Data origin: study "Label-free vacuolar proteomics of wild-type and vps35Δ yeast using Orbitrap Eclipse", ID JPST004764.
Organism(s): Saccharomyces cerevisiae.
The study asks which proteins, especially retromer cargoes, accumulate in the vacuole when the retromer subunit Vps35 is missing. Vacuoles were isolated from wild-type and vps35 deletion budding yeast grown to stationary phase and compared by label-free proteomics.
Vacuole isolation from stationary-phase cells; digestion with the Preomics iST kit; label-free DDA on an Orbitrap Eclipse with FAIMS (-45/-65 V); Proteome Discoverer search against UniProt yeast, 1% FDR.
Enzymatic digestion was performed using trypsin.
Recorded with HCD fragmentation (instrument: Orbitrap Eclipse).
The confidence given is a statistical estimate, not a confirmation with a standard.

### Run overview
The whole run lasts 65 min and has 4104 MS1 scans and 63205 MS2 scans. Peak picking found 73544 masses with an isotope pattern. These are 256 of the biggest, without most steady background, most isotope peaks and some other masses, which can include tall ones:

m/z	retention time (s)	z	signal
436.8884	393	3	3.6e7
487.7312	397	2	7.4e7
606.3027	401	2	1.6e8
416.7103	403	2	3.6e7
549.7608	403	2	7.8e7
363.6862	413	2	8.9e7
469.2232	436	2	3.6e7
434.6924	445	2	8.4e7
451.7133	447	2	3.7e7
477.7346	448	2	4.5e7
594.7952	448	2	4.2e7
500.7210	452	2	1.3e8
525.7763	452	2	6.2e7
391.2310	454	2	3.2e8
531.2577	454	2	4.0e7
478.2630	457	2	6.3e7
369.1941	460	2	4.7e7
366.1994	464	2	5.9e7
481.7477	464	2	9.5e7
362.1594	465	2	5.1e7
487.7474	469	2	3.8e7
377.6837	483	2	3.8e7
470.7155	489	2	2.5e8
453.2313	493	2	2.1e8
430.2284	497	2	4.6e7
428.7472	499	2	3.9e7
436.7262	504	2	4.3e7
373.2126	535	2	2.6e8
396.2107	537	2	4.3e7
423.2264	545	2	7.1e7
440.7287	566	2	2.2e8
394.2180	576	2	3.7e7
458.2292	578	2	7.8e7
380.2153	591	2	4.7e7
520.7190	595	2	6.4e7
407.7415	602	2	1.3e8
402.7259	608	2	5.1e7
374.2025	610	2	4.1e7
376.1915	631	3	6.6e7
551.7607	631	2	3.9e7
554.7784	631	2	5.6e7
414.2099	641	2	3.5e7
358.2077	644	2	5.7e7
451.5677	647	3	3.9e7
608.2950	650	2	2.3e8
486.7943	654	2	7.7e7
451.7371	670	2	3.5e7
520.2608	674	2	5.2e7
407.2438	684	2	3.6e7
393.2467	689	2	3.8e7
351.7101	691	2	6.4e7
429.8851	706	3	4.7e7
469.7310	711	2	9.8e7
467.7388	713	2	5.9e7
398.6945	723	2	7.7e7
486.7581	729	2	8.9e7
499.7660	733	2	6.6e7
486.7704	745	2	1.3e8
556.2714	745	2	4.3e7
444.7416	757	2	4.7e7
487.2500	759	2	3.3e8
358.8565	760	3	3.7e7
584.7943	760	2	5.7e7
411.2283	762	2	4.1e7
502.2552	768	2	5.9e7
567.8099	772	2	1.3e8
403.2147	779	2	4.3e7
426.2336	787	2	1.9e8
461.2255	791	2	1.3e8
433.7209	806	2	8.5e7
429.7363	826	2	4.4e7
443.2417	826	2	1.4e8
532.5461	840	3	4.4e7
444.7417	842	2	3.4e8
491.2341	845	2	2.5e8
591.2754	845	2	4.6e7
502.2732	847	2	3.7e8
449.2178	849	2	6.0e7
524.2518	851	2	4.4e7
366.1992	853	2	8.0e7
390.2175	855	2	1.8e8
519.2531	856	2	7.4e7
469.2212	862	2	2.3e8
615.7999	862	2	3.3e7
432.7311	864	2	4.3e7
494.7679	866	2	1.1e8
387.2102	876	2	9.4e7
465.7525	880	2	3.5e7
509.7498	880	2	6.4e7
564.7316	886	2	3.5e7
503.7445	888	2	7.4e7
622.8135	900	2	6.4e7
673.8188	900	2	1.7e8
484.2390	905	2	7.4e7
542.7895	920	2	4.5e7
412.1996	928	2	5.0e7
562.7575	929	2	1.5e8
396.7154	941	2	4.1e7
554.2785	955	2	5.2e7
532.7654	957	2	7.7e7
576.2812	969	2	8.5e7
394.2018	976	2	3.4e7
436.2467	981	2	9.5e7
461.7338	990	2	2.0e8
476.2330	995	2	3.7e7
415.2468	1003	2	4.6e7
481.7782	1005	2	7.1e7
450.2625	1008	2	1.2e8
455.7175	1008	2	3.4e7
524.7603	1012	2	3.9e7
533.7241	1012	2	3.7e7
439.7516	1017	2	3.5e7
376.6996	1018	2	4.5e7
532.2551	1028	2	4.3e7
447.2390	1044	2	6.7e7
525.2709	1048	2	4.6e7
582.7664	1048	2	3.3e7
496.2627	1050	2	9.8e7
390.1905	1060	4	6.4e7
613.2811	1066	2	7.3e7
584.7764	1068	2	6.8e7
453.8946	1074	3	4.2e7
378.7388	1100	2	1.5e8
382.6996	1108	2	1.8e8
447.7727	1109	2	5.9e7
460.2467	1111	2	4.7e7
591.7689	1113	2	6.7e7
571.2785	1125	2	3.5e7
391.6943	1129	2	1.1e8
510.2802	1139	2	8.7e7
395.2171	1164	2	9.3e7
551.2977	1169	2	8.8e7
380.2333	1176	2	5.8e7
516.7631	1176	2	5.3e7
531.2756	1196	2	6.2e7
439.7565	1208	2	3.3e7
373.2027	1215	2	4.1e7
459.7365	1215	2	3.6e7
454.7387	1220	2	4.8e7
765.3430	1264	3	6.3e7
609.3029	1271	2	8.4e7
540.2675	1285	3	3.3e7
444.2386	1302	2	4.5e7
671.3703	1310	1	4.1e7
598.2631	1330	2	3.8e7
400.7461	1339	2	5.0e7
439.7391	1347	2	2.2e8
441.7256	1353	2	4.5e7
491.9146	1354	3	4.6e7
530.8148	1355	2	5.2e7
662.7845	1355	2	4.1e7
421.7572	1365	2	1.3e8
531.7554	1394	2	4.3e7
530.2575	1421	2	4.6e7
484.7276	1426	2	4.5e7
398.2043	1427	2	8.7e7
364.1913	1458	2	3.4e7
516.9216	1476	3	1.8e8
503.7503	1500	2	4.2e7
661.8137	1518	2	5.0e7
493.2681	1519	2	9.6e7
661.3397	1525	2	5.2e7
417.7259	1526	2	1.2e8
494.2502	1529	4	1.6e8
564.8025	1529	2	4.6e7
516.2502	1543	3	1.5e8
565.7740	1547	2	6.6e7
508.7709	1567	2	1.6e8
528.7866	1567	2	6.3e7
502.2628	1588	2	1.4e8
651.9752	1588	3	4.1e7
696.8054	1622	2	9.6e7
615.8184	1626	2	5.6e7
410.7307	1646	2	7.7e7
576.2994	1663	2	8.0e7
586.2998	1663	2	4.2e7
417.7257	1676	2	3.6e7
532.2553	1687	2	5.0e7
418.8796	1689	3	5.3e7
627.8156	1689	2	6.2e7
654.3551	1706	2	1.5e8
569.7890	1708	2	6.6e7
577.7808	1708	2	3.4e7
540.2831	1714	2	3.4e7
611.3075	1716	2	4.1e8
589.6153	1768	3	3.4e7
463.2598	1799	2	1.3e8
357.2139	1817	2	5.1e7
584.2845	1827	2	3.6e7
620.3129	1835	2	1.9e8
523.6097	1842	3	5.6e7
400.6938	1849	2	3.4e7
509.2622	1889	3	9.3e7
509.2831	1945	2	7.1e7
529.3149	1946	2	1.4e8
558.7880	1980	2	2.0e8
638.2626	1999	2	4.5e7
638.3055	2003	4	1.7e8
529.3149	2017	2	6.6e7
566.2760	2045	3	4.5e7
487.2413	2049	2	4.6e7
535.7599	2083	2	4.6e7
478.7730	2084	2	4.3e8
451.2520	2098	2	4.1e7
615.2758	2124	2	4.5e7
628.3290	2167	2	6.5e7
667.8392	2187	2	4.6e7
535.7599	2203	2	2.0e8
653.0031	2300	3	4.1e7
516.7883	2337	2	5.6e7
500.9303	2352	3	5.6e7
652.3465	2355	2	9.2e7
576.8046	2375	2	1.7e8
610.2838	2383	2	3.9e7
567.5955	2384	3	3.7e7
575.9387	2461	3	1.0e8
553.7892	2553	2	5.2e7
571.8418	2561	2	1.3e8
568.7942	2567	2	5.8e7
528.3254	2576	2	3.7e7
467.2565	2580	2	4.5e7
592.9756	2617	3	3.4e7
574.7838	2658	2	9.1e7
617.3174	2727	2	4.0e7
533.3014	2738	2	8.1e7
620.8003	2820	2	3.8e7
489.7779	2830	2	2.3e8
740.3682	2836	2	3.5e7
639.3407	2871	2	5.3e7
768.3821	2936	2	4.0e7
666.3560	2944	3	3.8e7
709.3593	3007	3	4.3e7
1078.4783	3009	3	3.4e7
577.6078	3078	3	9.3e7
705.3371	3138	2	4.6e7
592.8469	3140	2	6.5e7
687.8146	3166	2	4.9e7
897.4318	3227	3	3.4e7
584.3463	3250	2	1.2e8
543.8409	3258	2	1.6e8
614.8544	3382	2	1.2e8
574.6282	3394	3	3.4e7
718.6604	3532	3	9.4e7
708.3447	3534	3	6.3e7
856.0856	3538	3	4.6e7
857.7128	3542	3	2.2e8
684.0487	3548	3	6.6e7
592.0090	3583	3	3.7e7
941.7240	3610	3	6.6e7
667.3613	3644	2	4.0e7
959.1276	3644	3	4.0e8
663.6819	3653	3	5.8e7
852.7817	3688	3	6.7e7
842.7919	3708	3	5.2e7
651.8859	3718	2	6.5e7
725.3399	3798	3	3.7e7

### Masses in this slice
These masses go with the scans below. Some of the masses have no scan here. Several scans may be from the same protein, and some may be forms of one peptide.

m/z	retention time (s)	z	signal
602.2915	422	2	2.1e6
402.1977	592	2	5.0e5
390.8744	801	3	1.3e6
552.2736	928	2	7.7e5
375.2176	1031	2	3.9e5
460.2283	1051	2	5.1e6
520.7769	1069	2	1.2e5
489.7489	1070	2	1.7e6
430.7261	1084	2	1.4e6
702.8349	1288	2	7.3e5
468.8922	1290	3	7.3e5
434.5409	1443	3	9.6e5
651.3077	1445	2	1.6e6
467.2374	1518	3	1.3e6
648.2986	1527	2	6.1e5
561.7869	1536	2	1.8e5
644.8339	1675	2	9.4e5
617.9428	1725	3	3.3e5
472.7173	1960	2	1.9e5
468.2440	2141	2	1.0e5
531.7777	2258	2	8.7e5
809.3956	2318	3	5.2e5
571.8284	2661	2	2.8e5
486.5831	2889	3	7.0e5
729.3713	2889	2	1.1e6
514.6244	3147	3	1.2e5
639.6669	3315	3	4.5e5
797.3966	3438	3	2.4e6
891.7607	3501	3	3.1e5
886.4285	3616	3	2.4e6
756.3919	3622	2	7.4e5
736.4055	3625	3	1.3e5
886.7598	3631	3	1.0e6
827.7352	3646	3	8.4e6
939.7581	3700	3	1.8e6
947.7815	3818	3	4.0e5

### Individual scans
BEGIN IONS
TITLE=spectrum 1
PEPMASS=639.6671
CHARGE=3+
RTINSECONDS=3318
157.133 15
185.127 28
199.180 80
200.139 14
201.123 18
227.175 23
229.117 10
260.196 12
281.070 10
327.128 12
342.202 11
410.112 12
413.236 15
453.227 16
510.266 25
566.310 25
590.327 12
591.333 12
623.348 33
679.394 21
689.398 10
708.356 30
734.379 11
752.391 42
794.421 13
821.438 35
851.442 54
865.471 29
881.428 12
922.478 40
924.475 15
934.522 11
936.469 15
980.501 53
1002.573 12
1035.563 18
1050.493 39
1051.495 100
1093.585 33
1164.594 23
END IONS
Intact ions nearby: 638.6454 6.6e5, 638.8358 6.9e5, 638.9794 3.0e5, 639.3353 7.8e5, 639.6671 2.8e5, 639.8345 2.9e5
Fragment assignments: 851.442 y7 | 922.478 y8 | 566.310 y4 | 679.394 y5 | 1035.563 y9 | 453.227 y3 | 794.421 y6 | 881.428 b7
Peptide: LQHIQTC[Carbamidomethyl]LAGDLLFMR at M+1
P(correct): 0.90
Not ruled out: none found
Protein: 3-hydroxy-3-methylglutaryl-coenzyme A reductase 2 (HMG2, P12684) (or a close relative)

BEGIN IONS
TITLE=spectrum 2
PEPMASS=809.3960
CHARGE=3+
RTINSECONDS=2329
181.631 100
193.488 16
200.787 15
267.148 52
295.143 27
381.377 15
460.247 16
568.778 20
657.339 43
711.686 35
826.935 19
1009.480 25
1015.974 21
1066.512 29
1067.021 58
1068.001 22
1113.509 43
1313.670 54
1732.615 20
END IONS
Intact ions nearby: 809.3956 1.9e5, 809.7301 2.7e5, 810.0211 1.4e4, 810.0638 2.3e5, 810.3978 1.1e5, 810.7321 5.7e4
Fragment assignments: 1067.021 y19++ iso1 | 1313.670 y12 | 267.148 a2 | 1113.509 b9 | 657.339 y12++ | 1066.512 y19++ | 295.143 b2
Peptide: FFTEQVSHHPPISATWTESPK
P(correct): 0.60
Not ruled out: none found
Protein: Oxysterol-binding protein homolog 1 (SWH1, P35845), if the peptide is right

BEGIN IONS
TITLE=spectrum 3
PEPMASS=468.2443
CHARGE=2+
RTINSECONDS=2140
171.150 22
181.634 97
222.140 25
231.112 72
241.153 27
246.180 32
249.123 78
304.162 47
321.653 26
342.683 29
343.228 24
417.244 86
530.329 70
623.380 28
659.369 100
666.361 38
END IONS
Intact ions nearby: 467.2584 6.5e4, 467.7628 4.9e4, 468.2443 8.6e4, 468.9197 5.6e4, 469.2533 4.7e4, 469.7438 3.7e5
Fragment assignments: 659.369 y5 | 417.244 y3 | 249.123 a2 | 530.329 y4 | 304.162 y2
Peptide: EFEILER
P(correct): 0.99
Not ruled out: none found
Protein: mRNA-capping enzyme subunit alpha (CEG1, Q01159)

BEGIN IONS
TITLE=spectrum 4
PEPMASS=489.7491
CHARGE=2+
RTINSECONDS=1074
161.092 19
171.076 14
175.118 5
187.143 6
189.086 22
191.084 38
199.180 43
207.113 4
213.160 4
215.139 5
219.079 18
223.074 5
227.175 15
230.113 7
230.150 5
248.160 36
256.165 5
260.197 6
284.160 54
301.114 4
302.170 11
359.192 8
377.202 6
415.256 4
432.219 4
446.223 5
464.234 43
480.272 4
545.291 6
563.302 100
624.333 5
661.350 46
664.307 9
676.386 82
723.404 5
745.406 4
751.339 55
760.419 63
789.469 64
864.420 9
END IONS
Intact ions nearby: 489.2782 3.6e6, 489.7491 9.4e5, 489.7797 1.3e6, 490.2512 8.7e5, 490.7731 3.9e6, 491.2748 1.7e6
Fragment assignments: 760.419 y7 | 661.350 y6 | 191.084 a2 | 248.160 y2 | 219.079 b2 | 230.150 y2-H2O | 301.114 internal GQD
Peptide: SMVGQDLTK
P(correct): 0.90
Not ruled out: none found
Protein: Oxysterol-binding protein homolog 1 (SWH1, P35845)
Probably mixed in: STLIVSETK, 2+, precursor 489.28. Ions: 189.086 b2 | 302.170 b3 | 377.202 y3 | 415.256 b4 | 464.234 y4 | 563.302 y5 | 676.386 y6 | 789.469 y7

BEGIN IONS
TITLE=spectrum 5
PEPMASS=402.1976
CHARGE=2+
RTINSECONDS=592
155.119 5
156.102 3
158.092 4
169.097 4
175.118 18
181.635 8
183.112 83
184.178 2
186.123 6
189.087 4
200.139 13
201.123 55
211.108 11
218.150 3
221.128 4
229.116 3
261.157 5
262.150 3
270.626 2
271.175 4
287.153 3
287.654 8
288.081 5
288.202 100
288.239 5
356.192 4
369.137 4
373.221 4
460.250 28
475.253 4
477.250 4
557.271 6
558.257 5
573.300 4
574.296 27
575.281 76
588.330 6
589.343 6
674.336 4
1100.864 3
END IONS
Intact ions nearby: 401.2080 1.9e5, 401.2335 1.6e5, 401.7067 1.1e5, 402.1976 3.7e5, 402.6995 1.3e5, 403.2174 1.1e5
Fragment assignments: 288.202 y2 | 575.281 y5 | 201.123 a2 | 460.250 y4 | 175.118 y1 | 211.108 b2-H2O | 557.271 y5-H2O | 558.257 y5-NH3 | 288.081 internal DGD | 271.175 y2-NH3 | 674.336 y6 | 158.092 y1-NH3 | 229.116 b2
Peptide: EVDGDLR
P(correct): 0.99
Not ruled out: none found
Protein: 3-hydroxy-3-methylglutaryl-coenzyme A reductase 2 (HMG2, P12684) (or a close relative)

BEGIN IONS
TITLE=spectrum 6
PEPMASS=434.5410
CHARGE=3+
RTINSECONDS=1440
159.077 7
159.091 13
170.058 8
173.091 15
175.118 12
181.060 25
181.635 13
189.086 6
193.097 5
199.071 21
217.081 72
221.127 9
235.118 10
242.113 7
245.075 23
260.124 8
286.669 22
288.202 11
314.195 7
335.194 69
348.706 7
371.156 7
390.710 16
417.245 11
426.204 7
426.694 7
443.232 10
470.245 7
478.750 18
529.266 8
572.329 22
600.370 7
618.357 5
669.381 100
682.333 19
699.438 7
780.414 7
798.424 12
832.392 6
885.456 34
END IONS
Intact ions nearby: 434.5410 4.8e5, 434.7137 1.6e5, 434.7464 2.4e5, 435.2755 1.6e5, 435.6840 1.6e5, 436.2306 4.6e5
Fragment assignments: 669.381 y5 | 217.081 a2 | 335.194 y5++ | 885.456 y7 | 245.075 b2 | 286.669 y4++ | 572.329 y4 | 478.750 y8++ | 390.710 y6-H2O++ | 173.091 internal TA | 798.424 y6 | 175.118 y1 | 288.202 y2 | 235.118 internal PH | 443.232 y7++ | 260.124 internal TAS | 159.077 internal AS | 242.113 internal TAS-H2O | 780.414 y6-H2O
Peptide: DETASEPHFLR
P(correct): 0.99
Not ruled out: none found
Protein: 3-hydroxy-3-methylglutaryl-coenzyme A reductase 2 (HMG2, P12684)

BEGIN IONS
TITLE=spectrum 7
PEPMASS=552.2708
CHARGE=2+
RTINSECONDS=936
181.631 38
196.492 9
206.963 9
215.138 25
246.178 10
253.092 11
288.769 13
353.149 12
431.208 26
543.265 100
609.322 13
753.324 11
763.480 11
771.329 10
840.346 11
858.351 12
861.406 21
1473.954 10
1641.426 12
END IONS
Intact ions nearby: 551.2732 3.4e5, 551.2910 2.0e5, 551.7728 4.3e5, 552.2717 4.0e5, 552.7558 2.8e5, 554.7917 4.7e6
Fragment assignments: 543.265 parent-H2O++ | 431.208 y7++ | 215.138 a2 | 861.406 y7 | 609.322 y5 | 858.351 b7 | 753.324 b6-H2O | 253.092 internal DH | 840.346 b7-H2O | 771.329 b6 | 246.178 y2
Peptide: EIDHFESVK
P(correct): 0.99
Not ruled out: none found
Protein: Sorting nexin-4 (SNX4, P47057)

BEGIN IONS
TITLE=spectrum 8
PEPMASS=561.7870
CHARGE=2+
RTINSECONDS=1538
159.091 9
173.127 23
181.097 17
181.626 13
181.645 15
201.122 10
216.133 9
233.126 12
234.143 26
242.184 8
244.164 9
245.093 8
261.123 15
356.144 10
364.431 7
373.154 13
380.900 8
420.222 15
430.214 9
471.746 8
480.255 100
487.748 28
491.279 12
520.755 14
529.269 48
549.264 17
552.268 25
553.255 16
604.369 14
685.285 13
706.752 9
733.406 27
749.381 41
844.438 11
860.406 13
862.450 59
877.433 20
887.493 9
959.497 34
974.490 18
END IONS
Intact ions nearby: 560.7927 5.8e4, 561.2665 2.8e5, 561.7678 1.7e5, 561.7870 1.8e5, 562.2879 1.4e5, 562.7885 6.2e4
Fragment assignments: 480.255 y9++ | 862.450 y8 | 959.497 y9 | 733.406 y7 | 261.123 b2 | 604.369 y6 | 233.126 a2 | 491.279 y5 | 844.438 y8-H2O | 356.144 internal PEE | 471.746 y9-NH3++ | 242.184 y2-H2O
Peptide: YPEEISSGLK
P(correct): 0.99
Not ruled out: none found
Protein: Histone transcription regulator 3 (HIR3, P47171)

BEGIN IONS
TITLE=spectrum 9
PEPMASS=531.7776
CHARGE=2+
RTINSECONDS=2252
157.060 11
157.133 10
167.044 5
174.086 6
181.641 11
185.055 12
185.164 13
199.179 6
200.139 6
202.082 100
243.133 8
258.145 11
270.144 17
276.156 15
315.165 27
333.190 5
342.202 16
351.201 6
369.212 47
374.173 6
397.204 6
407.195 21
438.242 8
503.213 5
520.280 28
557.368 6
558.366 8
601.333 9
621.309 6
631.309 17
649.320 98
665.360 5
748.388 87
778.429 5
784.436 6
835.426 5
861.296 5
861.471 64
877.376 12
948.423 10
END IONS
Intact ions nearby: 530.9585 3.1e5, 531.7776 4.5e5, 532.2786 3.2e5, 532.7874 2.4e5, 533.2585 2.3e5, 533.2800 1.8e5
Fragment assignments: 202.082 b2 | 649.320 y5 | 748.388 y6 | 861.471 y7 | 520.280 y4 | 315.165 b3 | 407.195 y3 | 631.309 y5-H2O | 342.202 internal LVE | 276.156 y2 | 185.055 b2-NH3 | 258.145 y2-H2O | 243.133 internal EL | 174.086 a2 | 397.204 b4-NH3 | 374.173 internal ELM | 503.213 internal ELME
Peptide: SNLVELMEK
P(correct): 0.99
Not ruled out: none found
Protein: 3-hydroxy-3-methylglutaryl-coenzyme A reductase 2 (HMG2, P12684)

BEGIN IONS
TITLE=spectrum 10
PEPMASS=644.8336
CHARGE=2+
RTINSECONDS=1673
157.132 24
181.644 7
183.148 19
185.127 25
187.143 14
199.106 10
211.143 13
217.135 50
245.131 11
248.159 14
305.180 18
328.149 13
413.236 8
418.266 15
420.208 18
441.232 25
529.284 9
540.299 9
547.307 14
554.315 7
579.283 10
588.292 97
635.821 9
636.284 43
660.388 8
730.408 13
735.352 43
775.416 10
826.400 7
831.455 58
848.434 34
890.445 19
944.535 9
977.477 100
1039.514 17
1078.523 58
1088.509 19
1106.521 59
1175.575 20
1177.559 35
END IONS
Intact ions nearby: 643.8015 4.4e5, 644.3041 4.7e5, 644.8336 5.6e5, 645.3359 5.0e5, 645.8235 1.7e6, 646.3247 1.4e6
Fragment assignments: 977.477 y9 | 588.292 y11++ | 1078.523 y10 | 735.352 y7 | 636.284 y6 | 848.434 y8 | 441.232 b4 | 1175.575 y11 | 183.148 a2 | 420.208 y4 | 305.180 y3 | 248.159 y2 | 328.149 internal PTE | 211.143 b2 | 199.106 internal PT | 579.283 y11-H2O++ | 540.299 internal PTELV | 635.821 parent-H2O++ | 413.236 a4 | 554.315 b5
Peptide: IPTELVSEN[Deamidated]GTK
P(correct): 0.99
Not ruled out: none found
Protein: 3-hydroxy-3-methylglutaryl-coenzyme A reductase 2 (HMG2, P12684)

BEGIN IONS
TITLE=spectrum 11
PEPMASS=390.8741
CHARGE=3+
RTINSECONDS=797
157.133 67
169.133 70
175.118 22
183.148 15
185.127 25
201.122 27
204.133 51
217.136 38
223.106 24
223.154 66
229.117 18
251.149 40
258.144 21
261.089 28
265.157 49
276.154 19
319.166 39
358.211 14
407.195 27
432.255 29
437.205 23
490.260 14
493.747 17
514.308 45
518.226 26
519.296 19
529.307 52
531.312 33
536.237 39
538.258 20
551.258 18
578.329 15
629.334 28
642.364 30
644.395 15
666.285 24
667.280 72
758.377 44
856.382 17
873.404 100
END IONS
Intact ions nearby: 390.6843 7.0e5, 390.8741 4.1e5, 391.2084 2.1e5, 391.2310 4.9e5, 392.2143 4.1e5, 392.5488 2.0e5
Fragment assignments: 873.404 y7 | 157.133 a2 | 514.308 y4 | 758.377 y6 | 629.334 y5 | 185.127 b2 | 437.205 y7++ | 856.382 y7-NH3 | 493.747 y8++
Peptide: LALDEDNRPK
P(correct): 0.99
Not ruled out: none found
Protein: Oxysterol-binding protein homolog 1 (SWH1, P35845)

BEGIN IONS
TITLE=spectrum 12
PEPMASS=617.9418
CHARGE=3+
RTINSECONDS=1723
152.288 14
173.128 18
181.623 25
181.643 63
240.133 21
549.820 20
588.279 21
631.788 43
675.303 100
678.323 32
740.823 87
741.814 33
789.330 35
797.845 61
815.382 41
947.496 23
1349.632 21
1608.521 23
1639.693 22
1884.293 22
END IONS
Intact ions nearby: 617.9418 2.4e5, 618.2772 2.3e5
Fragment assignments: 675.303 y12++ | 740.823 y13++ | 797.845 y14++ | 631.788 y11++ | 815.382 y7 | 789.330 y14-NH3++ | 678.323 y6 | 240.133 b3-H2O
Peptide: GSLNMSSC[Carbamidomethyl]SLHLDSSEK
P(correct): 0.90
Not ruled out: none found
Protein: Oxysterol-binding protein homolog 1 (SWH1, P35845)

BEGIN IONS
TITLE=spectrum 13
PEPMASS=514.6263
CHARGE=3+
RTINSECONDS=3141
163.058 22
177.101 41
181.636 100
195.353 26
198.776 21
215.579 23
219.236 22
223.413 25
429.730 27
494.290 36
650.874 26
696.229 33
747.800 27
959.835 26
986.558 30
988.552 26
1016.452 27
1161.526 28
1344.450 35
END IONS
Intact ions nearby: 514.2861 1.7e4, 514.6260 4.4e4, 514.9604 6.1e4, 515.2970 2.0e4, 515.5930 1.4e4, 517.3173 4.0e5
Fragment assignments: 494.290 y4 | 986.558 y8 | 650.874 y11++
Peptide: LQSNILEHLLYAK
P(correct): 0.70
Not ruled out: none found
Protein: Mitochondrial RNA-splicing protein MRS1 (MRS1, P07266), if the peptide is right

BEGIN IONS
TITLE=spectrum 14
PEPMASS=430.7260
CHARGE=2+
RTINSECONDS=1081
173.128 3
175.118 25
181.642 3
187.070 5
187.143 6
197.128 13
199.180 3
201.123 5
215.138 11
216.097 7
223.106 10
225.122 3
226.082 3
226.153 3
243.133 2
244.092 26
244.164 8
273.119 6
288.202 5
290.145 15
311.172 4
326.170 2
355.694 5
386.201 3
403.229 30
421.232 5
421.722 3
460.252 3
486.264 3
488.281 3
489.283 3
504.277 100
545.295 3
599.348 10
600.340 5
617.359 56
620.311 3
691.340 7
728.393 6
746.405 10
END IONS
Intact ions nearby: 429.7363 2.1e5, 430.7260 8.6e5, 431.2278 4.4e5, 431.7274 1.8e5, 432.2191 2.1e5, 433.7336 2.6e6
Fragment assignments: 504.277 y4 | 617.359 y5 | 403.229 y3 | 244.092 b3 | 175.118 y1 | 290.145 y2 | 197.128 internal LT-H2O | 215.138 internal LT | 746.405 y6 | 599.348 y5-H2O | 216.097 a3 | 728.393 y6-H2O | 273.119 y2-NH3 | 187.143 internal LT-CO | 600.340 y5-NH3 | 187.070 internal GE | 225.122 internal EL-H2O | 486.264 y4-H2O | 386.201 y3-NH3 | 421.722 parent-H2O++ | 226.082 b3-H2O | 243.133 internal EL
Peptide: GGELTLDR
P(correct): 0.99
Not ruled out: none found
Protein: Oxysterol-binding protein homolog 1 (SWH1, P35845)

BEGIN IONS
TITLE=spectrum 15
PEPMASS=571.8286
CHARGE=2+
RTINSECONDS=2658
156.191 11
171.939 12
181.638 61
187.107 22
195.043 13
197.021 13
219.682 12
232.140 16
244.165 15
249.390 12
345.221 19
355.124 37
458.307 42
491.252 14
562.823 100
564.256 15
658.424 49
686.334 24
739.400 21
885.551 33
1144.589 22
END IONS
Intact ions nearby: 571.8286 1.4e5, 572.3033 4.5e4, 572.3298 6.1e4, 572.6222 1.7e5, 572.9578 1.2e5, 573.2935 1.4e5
Fragment assignments: 562.823 parent-H2O++ | 658.424 y6 | 458.307 y4 | 355.124 b3-NH3 | 885.551 y8 | 345.221 y3 | 232.140 y2
Peptide: QENLSLLLGR
P(correct): 0.99
Not ruled out: none found
Protein: Histone transcription regulator 3 (HIR3, P47171)

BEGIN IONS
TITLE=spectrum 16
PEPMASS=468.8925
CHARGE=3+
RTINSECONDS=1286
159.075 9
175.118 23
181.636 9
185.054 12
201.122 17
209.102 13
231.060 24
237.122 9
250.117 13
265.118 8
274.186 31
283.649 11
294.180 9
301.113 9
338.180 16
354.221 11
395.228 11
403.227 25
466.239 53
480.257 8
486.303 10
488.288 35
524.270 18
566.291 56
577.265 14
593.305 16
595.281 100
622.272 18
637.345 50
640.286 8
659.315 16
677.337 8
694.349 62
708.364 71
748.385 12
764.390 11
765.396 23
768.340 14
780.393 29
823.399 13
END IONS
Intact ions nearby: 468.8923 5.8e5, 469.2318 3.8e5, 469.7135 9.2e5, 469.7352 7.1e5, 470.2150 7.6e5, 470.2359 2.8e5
Fragment assignments: 694.349 y6 | 566.291 y4 | 274.186 y2 | 403.227 y3 | 175.118 y1 | 622.272 b6-H2O | 768.340 b8 | 209.102 b2 | 283.649 y4++ | 640.286 b6
Peptide: AHGWTSAGAYEVR
P(correct): 0.99
Not ruled out: none found
Protein: Oxysterol-binding protein homolog 1 (SWH1, P35845)

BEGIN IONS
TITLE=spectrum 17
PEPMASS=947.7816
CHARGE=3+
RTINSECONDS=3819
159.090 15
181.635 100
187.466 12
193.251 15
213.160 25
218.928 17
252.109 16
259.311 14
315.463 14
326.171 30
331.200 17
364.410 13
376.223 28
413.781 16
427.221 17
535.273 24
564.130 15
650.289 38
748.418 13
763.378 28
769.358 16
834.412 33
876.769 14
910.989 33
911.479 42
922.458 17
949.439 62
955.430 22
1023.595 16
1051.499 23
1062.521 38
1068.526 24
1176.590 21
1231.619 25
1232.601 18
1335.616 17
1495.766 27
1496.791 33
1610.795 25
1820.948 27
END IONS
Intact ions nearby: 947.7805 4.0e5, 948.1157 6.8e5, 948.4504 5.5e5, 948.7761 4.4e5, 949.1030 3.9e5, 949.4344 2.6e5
Fragment assignments: 949.439 y9 | 650.289 y6 | 1062.521 y10 | 834.412 y8 | 763.378 y7 | 1068.526 b9 | 535.273 y5 | 1051.499 b9-NH3 | 955.430 b8 | 1335.616 y12 | 769.358 b7 | 252.109 b2 | 159.090 immonium W
Peptide: NHPTAFTWLYSTSC[Carbamidomethyl]LLDALDGTMAR
P(correct): 0.90
Not ruled out: none found
Protein: CDP-diacylglycerol--inositol 3-phosphatidyltransferase (PIS1, P06197)

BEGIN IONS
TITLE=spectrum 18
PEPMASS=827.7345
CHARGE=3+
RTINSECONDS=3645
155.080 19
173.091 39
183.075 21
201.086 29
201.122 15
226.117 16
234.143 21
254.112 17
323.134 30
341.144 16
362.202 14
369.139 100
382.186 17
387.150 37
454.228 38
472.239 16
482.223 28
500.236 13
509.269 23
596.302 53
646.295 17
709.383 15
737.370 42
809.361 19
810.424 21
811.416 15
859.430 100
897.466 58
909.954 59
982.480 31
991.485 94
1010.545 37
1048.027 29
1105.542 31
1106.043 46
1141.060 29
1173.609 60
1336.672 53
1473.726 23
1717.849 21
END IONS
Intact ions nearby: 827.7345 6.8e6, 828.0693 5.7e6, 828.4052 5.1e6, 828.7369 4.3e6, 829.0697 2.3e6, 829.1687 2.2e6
Fragment assignments: 859.430 y14++ | 369.139 b4-H2O | 991.485 y16++ | 1173.609 y10 | 909.954 y15++ | 897.466 y8 | 1336.672 y11 | 596.302 y5 | 1106.043 y18++ iso1 | 737.370 y12++ | 173.091 a2 | 1010.545 y9 | 387.150 b4 | 982.480 y16-H2O++ | 1105.542 y18++ | 1048.027 y17++ | 201.086 b2 | 1141.060 y19++ | 482.223 b5-H2O | 509.269 y4 | 1473.726 y12 | 810.424 y7 | 1717.849 y14 | 183.075 b2-H2O | 234.143 y2 | 382.186 internal PFH | 254.112 b3-H2O | 472.239 a5 | 709.383 y6 | 201.122 internal LS | 362.202 y3 | 500.236 b5
Peptide: EAADIYTPFHYYLSTISFQSK
P(correct): 0.99
Not ruled out: none found
Protein: 3-hydroxy-3-methylglutaryl-coenzyme A reductase 2 (HMG2, P12684)

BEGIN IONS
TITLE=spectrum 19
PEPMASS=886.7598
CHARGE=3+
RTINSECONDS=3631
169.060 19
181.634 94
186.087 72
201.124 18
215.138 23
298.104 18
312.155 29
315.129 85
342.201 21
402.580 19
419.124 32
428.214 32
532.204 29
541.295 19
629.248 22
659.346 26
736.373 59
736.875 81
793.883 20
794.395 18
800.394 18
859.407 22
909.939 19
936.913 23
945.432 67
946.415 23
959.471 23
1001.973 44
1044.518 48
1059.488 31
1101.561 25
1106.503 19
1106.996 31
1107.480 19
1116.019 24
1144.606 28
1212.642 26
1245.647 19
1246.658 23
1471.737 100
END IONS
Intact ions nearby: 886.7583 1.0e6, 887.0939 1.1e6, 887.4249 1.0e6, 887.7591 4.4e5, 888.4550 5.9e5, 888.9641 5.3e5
Fragment assignments: 1471.737 y13 | 315.129 b3 | 736.875 y13++ iso1 | 186.087 b2 | 945.432 y17++ | 736.373 y13++ | 1001.973 y18++ | 419.124 internal N[Deamidated]GMD | 428.214 b4 | 1059.488 y19++ | 1144.606 y10 | 659.346 y5 | 1116.019 y20++ | 936.913 y17-NH3++ | 1246.658 y11 iso1 | 859.407 y15++ | 342.201 internal LLD | 793.883 y14++ | 541.295 b5 | 169.060 b2-NH3 | 1245.647 y11 | 201.124 internal TV | 298.104 b3-NH3
Peptide: NAELLDIN[Deamidated]GMDPETGDTVLHEFVK
P(correct): 0.95
Not ruled out: none found
Protein: Oxysterol-binding protein homolog 1 (SWH1, P35845)

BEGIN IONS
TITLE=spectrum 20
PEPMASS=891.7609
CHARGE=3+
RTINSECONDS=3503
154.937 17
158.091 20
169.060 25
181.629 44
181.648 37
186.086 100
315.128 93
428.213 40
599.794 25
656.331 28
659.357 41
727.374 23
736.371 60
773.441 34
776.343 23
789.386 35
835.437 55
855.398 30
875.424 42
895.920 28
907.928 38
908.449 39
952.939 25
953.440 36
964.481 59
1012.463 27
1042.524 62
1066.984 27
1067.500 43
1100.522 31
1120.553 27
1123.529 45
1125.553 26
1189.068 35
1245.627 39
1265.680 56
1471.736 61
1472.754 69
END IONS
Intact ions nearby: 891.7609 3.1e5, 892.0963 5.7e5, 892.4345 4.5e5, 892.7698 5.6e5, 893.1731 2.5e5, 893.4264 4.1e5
Against scan 19, this peptide measures about 15.00 Da heavier. Recurring here: that scan's b2, b3, b4, y5, y11, y13 and y13++. Shifted by that mass, divided by the ion's charge: scan 19's y17++ to 952.939, y19++ to 1066.984, y20++ to 1123.529.
Fragment assignments: 186.086 b2 | 315.128 b3 | 1471.736 y13 | 736.371 y13++ | 1123.529 y20++ | 1067.500 b20-H2O++ | 659.357 y5 | 428.213 b4 | 1245.627 y11 | 953.440 y17++ iso1 | 656.331 b6 | 895.920 y16++ | 1066.984 y19++ | 169.060 b2-NH3 | 952.939 y17++ | 727.374 y13-H2O++ | 158.091 a2
Peptide: NAELLDINGM[Oxidation]DPETGDTVLHEFVK
P(correct): 0.90
Not ruled out: none found
Protein: Oxysterol-binding protein homolog 1 (SWH1, P35845)

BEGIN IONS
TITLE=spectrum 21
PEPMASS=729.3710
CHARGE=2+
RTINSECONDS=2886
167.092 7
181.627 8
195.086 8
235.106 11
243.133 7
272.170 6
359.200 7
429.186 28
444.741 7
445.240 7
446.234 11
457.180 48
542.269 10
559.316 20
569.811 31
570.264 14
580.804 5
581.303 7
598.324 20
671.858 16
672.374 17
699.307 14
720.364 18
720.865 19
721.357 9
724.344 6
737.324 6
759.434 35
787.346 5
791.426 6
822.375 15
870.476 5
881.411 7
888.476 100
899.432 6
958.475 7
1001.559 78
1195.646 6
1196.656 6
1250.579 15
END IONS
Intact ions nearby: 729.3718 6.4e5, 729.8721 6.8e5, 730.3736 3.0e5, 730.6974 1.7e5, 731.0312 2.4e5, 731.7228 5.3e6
Fragment assignments: 888.476 y8 | 1001.559 y9 | 457.180 b4 | 759.434 y7 | 569.811 y10++ | 429.186 a4 | 598.324 y11++ | 559.316 y5 | 720.865 parent-H2O++ iso1 | 720.364 parent-H2O++ | 671.858 y12++ | 570.264 b5 | 699.307 b6 | 446.234 y4 | 235.106 a2 | 542.269 a5 | 195.086 internal GH | 359.200 y3 | 243.133 internal LE | 445.240 y8++ iso1 | 881.411 b8-H2O | 444.741 y8++ | 167.092 internal GH-CO | 272.170 y2 | 1196.656 y11 iso1 | 1195.646 y11
Peptide: DFGHLESILSSPR
P(correct): 0.99
Not ruled out: none found
Protein: Oxysterol-binding protein homolog 1 (SWH1, P35845)

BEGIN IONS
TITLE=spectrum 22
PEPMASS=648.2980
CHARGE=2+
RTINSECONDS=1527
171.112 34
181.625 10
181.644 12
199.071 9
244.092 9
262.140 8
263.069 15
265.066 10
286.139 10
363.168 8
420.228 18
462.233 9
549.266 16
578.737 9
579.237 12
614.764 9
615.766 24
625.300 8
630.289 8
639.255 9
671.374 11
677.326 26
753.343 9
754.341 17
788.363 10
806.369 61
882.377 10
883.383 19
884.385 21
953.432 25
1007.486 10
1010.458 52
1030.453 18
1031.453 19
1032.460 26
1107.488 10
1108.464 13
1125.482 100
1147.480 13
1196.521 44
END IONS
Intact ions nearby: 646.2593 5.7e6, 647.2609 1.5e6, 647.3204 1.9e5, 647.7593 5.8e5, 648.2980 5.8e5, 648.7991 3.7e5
Fragment assignments: 1125.482 y9 | 806.369 y6 | 1010.458 y8 | 1196.521 y10 | 171.112 b2 | 677.326 y5 | 953.432 y7 | 420.228 y3 | 549.266 y4 | 1108.464 y9-NH3 | 788.363 y6-H2O | 286.139 b3 | 244.092 internal ADG
Peptide: VADGFEQEC[Carbamidomethyl]LK
P(correct): 0.99
Not ruled out: none found
Protein: Sorting nexin-4 (SNX4, P47057)

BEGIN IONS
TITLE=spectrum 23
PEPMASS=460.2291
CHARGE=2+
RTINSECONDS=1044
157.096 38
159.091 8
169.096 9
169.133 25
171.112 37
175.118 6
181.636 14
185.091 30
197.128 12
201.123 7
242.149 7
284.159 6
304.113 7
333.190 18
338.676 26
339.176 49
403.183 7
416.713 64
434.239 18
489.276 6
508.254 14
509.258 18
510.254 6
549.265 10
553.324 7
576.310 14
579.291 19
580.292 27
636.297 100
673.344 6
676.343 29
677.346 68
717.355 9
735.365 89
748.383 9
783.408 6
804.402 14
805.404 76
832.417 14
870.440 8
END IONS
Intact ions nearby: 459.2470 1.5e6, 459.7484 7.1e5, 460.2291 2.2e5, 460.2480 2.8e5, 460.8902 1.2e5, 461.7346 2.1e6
Fragment assignments: 636.297 y5 | 735.365 y6 | 416.713 y7++ | 157.096 a2 | 185.091 b2 | 169.133 internal PV-CO | 333.190 y2 | 434.239 y3 | 832.417 y7 | 197.128 internal PV | 549.265 y4 | 717.355 y6-H2O | 159.091 immonium W | 304.113 internal SDT | 403.183 internal VSDT | 284.159 b3
Peptide: SPVSDTWK
P(correct): 0.99
Not ruled out: none found
Protein: 3-hydroxy-3-methylglutaryl-coenzyme A reductase 2 (HMG2, P12684)

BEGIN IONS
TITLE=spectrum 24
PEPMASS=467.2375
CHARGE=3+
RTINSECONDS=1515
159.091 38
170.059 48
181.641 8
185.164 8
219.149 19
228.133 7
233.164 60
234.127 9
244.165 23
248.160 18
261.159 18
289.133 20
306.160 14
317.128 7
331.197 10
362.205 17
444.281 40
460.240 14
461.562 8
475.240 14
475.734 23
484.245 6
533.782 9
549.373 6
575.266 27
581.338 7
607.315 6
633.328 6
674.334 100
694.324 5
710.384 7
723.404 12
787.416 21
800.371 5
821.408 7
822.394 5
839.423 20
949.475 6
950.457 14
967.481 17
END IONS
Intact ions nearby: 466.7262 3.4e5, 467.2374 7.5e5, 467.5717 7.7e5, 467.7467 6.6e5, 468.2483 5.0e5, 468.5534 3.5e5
Fragment assignments: 444.281 y4 | 159.091 immonium W | 475.734 y8-NH3++ | 839.423 y7 | 248.160 y2 | 967.481 y8 | 950.457 y8-NH3 | 475.240 y8-H2O++ | 306.160 a2 | 533.782 y9++ | 461.562 parent-NH3+++ | 710.384 y6 | 821.408 y7-H2O | 581.338 y5 | 949.475 y8-H2O | 607.315 y10++ | 484.245 y8++ | 822.394 y7-NH3
Peptide: WFVQEEHPVTK
P(correct): 0.99
Not ruled out: none found
Protein: Oxysterol-binding protein homolog 1 (SWH1, P35845)

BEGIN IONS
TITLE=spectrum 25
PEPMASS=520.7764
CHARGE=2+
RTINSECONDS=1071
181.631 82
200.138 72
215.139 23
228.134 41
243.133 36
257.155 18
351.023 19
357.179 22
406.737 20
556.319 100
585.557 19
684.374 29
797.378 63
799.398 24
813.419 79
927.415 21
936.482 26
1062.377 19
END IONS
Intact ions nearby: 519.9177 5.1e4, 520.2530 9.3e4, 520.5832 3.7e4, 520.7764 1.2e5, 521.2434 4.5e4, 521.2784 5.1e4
Fragment assignments: 556.319 y5 | 813.419 y7 | 200.138 a2 | 228.134 b2 | 243.133 internal LE | 684.374 y6 | 215.139 internal LE-CO | 357.179 b3
Peptide: NLEQPLNGR
P(correct): 0.90
Not ruled out: none found
Protein: mRNA-capping enzyme subunit alpha (CEG1, Q01159)

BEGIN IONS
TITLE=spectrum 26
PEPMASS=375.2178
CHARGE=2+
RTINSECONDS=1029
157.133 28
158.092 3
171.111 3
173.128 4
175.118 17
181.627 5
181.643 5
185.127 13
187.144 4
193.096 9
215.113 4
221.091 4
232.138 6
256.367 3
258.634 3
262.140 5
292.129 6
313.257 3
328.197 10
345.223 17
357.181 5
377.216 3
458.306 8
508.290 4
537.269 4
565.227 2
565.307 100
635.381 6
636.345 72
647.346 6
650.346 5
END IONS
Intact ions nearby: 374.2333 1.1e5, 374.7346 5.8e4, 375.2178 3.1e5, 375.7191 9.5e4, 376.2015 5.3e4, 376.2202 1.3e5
Fragment assignments: 565.307 y5 | 636.345 y6 | 157.133 a2 | 345.223 y3 | 175.118 y1 | 185.127 b2 | 328.197 y3-NH3 | 193.096 internal GY-CO | 292.129 internal AGY | 232.138 y2 | 508.290 y4 | 215.113 y2-NH3 | 221.091 internal GY | 158.092 y1-NH3 | 171.111 internal IG
Peptide: LAGYIGR
P(correct): 0.99
Not ruled out: none found
Protein: 60S ribosome subunit biogenesis protein NIP7 (NIP7, Q08962)

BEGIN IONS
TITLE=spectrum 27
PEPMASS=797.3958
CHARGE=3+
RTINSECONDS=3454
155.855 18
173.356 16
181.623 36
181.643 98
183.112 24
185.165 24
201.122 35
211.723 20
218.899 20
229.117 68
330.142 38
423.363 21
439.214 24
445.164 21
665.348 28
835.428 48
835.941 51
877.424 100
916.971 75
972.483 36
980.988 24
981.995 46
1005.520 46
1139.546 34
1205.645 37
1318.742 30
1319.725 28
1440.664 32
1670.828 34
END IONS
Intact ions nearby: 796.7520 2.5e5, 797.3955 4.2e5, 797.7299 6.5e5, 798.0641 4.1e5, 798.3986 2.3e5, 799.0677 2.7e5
Fragment assignments: 877.424 y7 | 916.971 y15++ | 229.117 b2 | 835.428 y14++ | 1005.520 y8 | 330.142 internal SNQ | 1205.645 y10 | 972.483 y16-NH3++ | 201.122 a2 | 1318.742 y11 | 665.348 y5 | 439.214 y7++ | 980.988 y16++ | 445.164 internal DSNQ
Peptide: LDSNQYSTYLSIKPDELFEK
P(correct): 0.90
Not ruled out: none found
Protein: 3-hydroxy-3-methylglutaryl-coenzyme A reductase 2 (HMG2, P12684)

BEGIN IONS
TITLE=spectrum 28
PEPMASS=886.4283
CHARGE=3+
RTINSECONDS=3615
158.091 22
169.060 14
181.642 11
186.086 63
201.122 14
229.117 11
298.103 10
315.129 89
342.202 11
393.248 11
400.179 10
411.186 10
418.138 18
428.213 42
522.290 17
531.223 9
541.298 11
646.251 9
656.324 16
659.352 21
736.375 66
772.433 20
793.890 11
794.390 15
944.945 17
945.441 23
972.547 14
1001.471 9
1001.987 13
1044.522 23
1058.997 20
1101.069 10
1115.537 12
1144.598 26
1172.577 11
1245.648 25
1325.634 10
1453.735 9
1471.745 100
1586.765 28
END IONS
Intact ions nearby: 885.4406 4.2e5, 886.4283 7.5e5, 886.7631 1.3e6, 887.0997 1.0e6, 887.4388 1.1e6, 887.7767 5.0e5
Against scan 19, the neutral mass is about 0.99 Da lighter. Shared peaks include that scan's b4, b5, y5, y10, y11, y13, y13++ and y14++. Shifted by that mass, divided by the ion's charge: scan 19's y17++ to 944.945, y18++ to 1001.471, y19++ to 1058.997, y20++ to 1115.537.
Fragment assignments: 1471.745 y13 | 315.129 b3 | 736.375 y13++ | 186.086 b2 | 428.213 b4 | 1586.765 y14 | 1144.598 y10 | 1245.648 y11 | 945.441 y17++ iso1 | 158.091 a2 | 659.352 y5 | 772.433 y6 | 1058.997 y19++ | 418.138 internal NGMD | 944.945 y17++ | 522.290 y4 | 656.324 b6 | 794.390 y14++ iso1 | 972.547 y8 | 169.060 b2-NH3 | 201.122 internal TV | 1115.537 y20++ | 793.890 y14++ | 342.202 internal LLD | 229.117 internal LD | 393.248 y3 | 541.298 b5 | 298.103 b3-NH3 | 400.179 internal DING | 411.186 b4-NH3 | 1453.735 y13-H2O | 1001.471 y18++
Peptide: NAELLDINGMDPETGDTVLHEFVK
P(correct): 0.99
Not ruled out: none found
Protein: Oxysterol-binding protein homolog 1 (SWH1, P35845)

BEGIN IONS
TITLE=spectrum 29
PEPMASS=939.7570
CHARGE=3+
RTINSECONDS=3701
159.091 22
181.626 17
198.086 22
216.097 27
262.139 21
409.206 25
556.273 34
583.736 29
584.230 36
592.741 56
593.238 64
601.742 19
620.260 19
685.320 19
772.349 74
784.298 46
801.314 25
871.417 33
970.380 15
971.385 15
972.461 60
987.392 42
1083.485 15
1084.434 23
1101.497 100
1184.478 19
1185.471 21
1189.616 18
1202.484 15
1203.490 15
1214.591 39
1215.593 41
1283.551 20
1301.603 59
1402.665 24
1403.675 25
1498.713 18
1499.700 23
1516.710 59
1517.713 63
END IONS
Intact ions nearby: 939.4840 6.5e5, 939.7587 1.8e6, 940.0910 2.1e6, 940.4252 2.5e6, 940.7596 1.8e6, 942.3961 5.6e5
Fragment assignments: 1101.497 y9 | 772.349 y6 | 593.238 b9-NH3++ | 1517.713 y13 iso1 | 972.461 y8 | 1516.710 y13 | 592.741 b9-H2O++ | 987.392 b7 | 1215.593 y10 iso1 | 1214.591 y10 | 556.273 y4 | 871.417 y7 | 216.097 internal NT | 1403.675 y12 iso1 | 801.314 b6 | 409.206 y3 | 1402.665 y12 | 1499.700 y13-NH3 | 159.091 immonium W | 198.086 internal NT-H2O | 262.139 y2 | 1185.471 b9-H2O iso1 | 1283.551 b10-H2O | 1184.478 b9-H2O | 685.320 y5 | 601.742 b9++ | 1498.713 y13-H2O | 1083.485 y9-H2O | 1203.490 b9 iso1 | 1202.484 b9
Peptide: QQHDEYWNTVNTSIETVSEFFDK
P(correct): 0.99
Not ruled out: none found
Protein: Oxysterol-binding protein homolog 1 (SWH1, P35845)

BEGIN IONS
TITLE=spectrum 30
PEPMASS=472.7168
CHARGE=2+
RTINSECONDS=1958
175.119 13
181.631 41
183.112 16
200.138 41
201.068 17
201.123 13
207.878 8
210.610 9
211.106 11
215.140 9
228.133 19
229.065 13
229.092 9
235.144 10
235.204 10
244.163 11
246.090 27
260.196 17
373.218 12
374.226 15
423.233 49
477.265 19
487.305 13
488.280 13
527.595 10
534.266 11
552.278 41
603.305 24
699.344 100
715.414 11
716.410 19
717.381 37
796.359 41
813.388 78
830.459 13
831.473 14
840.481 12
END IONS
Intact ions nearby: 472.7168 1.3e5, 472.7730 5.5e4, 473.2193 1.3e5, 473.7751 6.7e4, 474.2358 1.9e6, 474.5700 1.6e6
Fragment assignments: 699.344 y5 | 813.388 y6 | 423.233 y3 | 552.278 y4 | 796.359 y6-NH3 | 246.090 b2 | 229.065 b2-NH3 | 175.119 y1 | 534.266 y4-H2O
Peptide: MNFETFR
P(correct): 0.99
Not ruled out: none found
Protein: Origin recognition complex subunit 4 (ORC4, P54791)

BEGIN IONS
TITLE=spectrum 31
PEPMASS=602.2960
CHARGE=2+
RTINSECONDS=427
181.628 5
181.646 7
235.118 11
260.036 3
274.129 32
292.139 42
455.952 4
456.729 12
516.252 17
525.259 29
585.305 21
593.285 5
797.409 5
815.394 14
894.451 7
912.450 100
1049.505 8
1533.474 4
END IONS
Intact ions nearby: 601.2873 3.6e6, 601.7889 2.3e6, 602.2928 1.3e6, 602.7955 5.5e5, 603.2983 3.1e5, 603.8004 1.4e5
Fragment assignments: 912.450 y9 | 292.139 b3 | 274.129 b3-H2O | 525.259 y10++ | 585.305 y6 | 516.252 y10-H2O++ | 815.394 y8 | 456.729 y9++ | 235.118 internal PH | 1049.505 y10 | 894.451 y9-H2O | 593.285 parent-H2O++
Peptide: GPHPTEPGANAR
P(correct): 0.90
Not ruled out: none found
Protein: 3-hydroxy-3-methylglutaryl-coenzyme A reductase 2 (HMG2, P12684)

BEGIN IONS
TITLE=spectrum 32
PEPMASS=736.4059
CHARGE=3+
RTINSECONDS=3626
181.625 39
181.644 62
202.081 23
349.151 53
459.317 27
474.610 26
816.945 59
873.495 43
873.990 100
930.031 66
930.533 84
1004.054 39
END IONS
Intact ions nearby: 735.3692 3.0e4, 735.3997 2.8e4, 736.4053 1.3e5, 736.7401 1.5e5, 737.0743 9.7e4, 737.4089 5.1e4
Fragment assignments: 930.533 y16++ iso1 | 930.031 y16++ | 816.945 y14++ | 349.151 b3 | 873.495 y15++ | 202.081 b2
Peptide: NSFLLNEYLSRPITADLLK
P(correct): 0.60
Not ruled out: none found
Protein: Histone transcription regulator 3 (HIR3, P47171), if the peptide is right

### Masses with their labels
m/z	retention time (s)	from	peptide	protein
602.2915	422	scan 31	GPHPTEPGANAR	HMG2
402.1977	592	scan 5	EVDGDLR	HMG2 (or a close relative)
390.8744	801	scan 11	LALDEDNRPK	SWH1
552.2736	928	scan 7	EIDHFESVK	SNX4
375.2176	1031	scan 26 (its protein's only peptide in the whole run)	LAGYIGR	NIP7 (rests on one peptide)
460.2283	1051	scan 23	SPVSDTWK	HMG2
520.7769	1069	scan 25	NLEQPLNGR	CEG1
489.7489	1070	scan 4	SMVGQDLTK	SWH1
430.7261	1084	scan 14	GGELTLDR	SWH1
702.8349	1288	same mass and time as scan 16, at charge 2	AHGWTSAGAYEVR	SWH1
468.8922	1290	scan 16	AHGWTSAGAYEVR	SWH1
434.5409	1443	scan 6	DETASEPHFLR	HMG2
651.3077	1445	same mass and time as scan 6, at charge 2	DETASEPHFLR	HMG2
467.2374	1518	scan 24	WFVQEEHPVTK	SWH1
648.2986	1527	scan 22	VADGFEQEC[Carbamidomethyl]LK	SNX4
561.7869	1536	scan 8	YPEEISSGLK	HIR3
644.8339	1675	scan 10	IPTELVSEN[Deamidated]GTK	HMG2
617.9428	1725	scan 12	GSLNMSSC[Carbamidomethyl]SLHLDSSEK	SWH1
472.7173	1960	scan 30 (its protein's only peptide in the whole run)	MNFETFR	ORC4 (rests on one peptide)
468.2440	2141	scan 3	EFEILER	CEG1
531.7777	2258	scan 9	SNLVELMEK	HMG2
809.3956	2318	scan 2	FFTEQVSHHPPISATWTESPK (uncertain)	SWH1, if the peptide is right
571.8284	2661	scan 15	QENLSLLLGR	HIR3
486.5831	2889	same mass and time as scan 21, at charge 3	DFGHLESILSSPR	SWH1
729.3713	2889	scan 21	DFGHLESILSSPR	SWH1
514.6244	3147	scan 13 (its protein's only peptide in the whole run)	LQSNILEHLLYAK (uncertain)	MRS1, if the peptide is right (rests on one peptide)
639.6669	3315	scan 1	LQHIQTC[Carbamidomethyl]LAGDLLFMR at M+1	HMG2 (or a close relative)
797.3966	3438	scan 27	LDSNQYSTYLSIKPDELFEK	HMG2
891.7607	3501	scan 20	NAELLDINGM[Oxidation]DPETGDTVLHEFVK	SWH1
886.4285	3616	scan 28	NAELLDINGMDPETGDTVLHEFVK	SWH1
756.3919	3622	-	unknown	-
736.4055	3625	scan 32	NSFLLNEYLSRPITADLLK (uncertain)	HIR3, if the peptide is right
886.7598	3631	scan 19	NAELLDIN[Deamidated]GMDPETGDTVLHEFVK	SWH1
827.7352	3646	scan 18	EAADIYTPFHYYLSTISFQSK	HMG2
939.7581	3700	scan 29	QQHDEYWNTVNTSIETVSEFFDK	SWH1
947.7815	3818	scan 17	NHPTAFTWLYSTSC[Carbamidomethyl]LLDALDGTMAR	PIS1

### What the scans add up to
- Scans 1, 5, 6, 9, 10, 18, 23, 27 and 31: 9 peptides of 3-hydroxy-3-methylglutaryl-coenzyme A reductase 2 (HMG2, P12684). These scans cover residues 54-73, 80-87, 93-113, 142-153, 389-399, 598-606, 782-797, 936-942 and 975-986 of its 1045 residues. 2 of the peptides could also come from a close relative.
- Scans 3 and 25: 2 peptides of mRNA-capping enzyme subunit alpha (CEG1, Q01159). These scans cover residues 316-322 and 342-350 of its 459 residues.
- Scans 4, 11, 12, 14, 16, 19, 20, 21, 24, 28 and 29: 9 peptides of Oxysterol-binding protein homolog 1 (SWH1, P35845). These scans cover residues 170-206, 326-342, 580-602, 788-797, 806-814, 1000-1012, 1043-1050 and 1152-1162 of its 1188 residues. Scan 2 may belong here too.
- Scans 7 and 22: 2 peptides of Sorting nexin-4 (SNX4, P47057). These scans cover residues 371-390 of its 423 residues.
- Scans 8 and 15: 2 peptides of Histone transcription regulator 3 (HIR3, P47171). These scans cover residues 160-169 and 1549-1558 of its 1648 residues. Scan 32 may belong here too.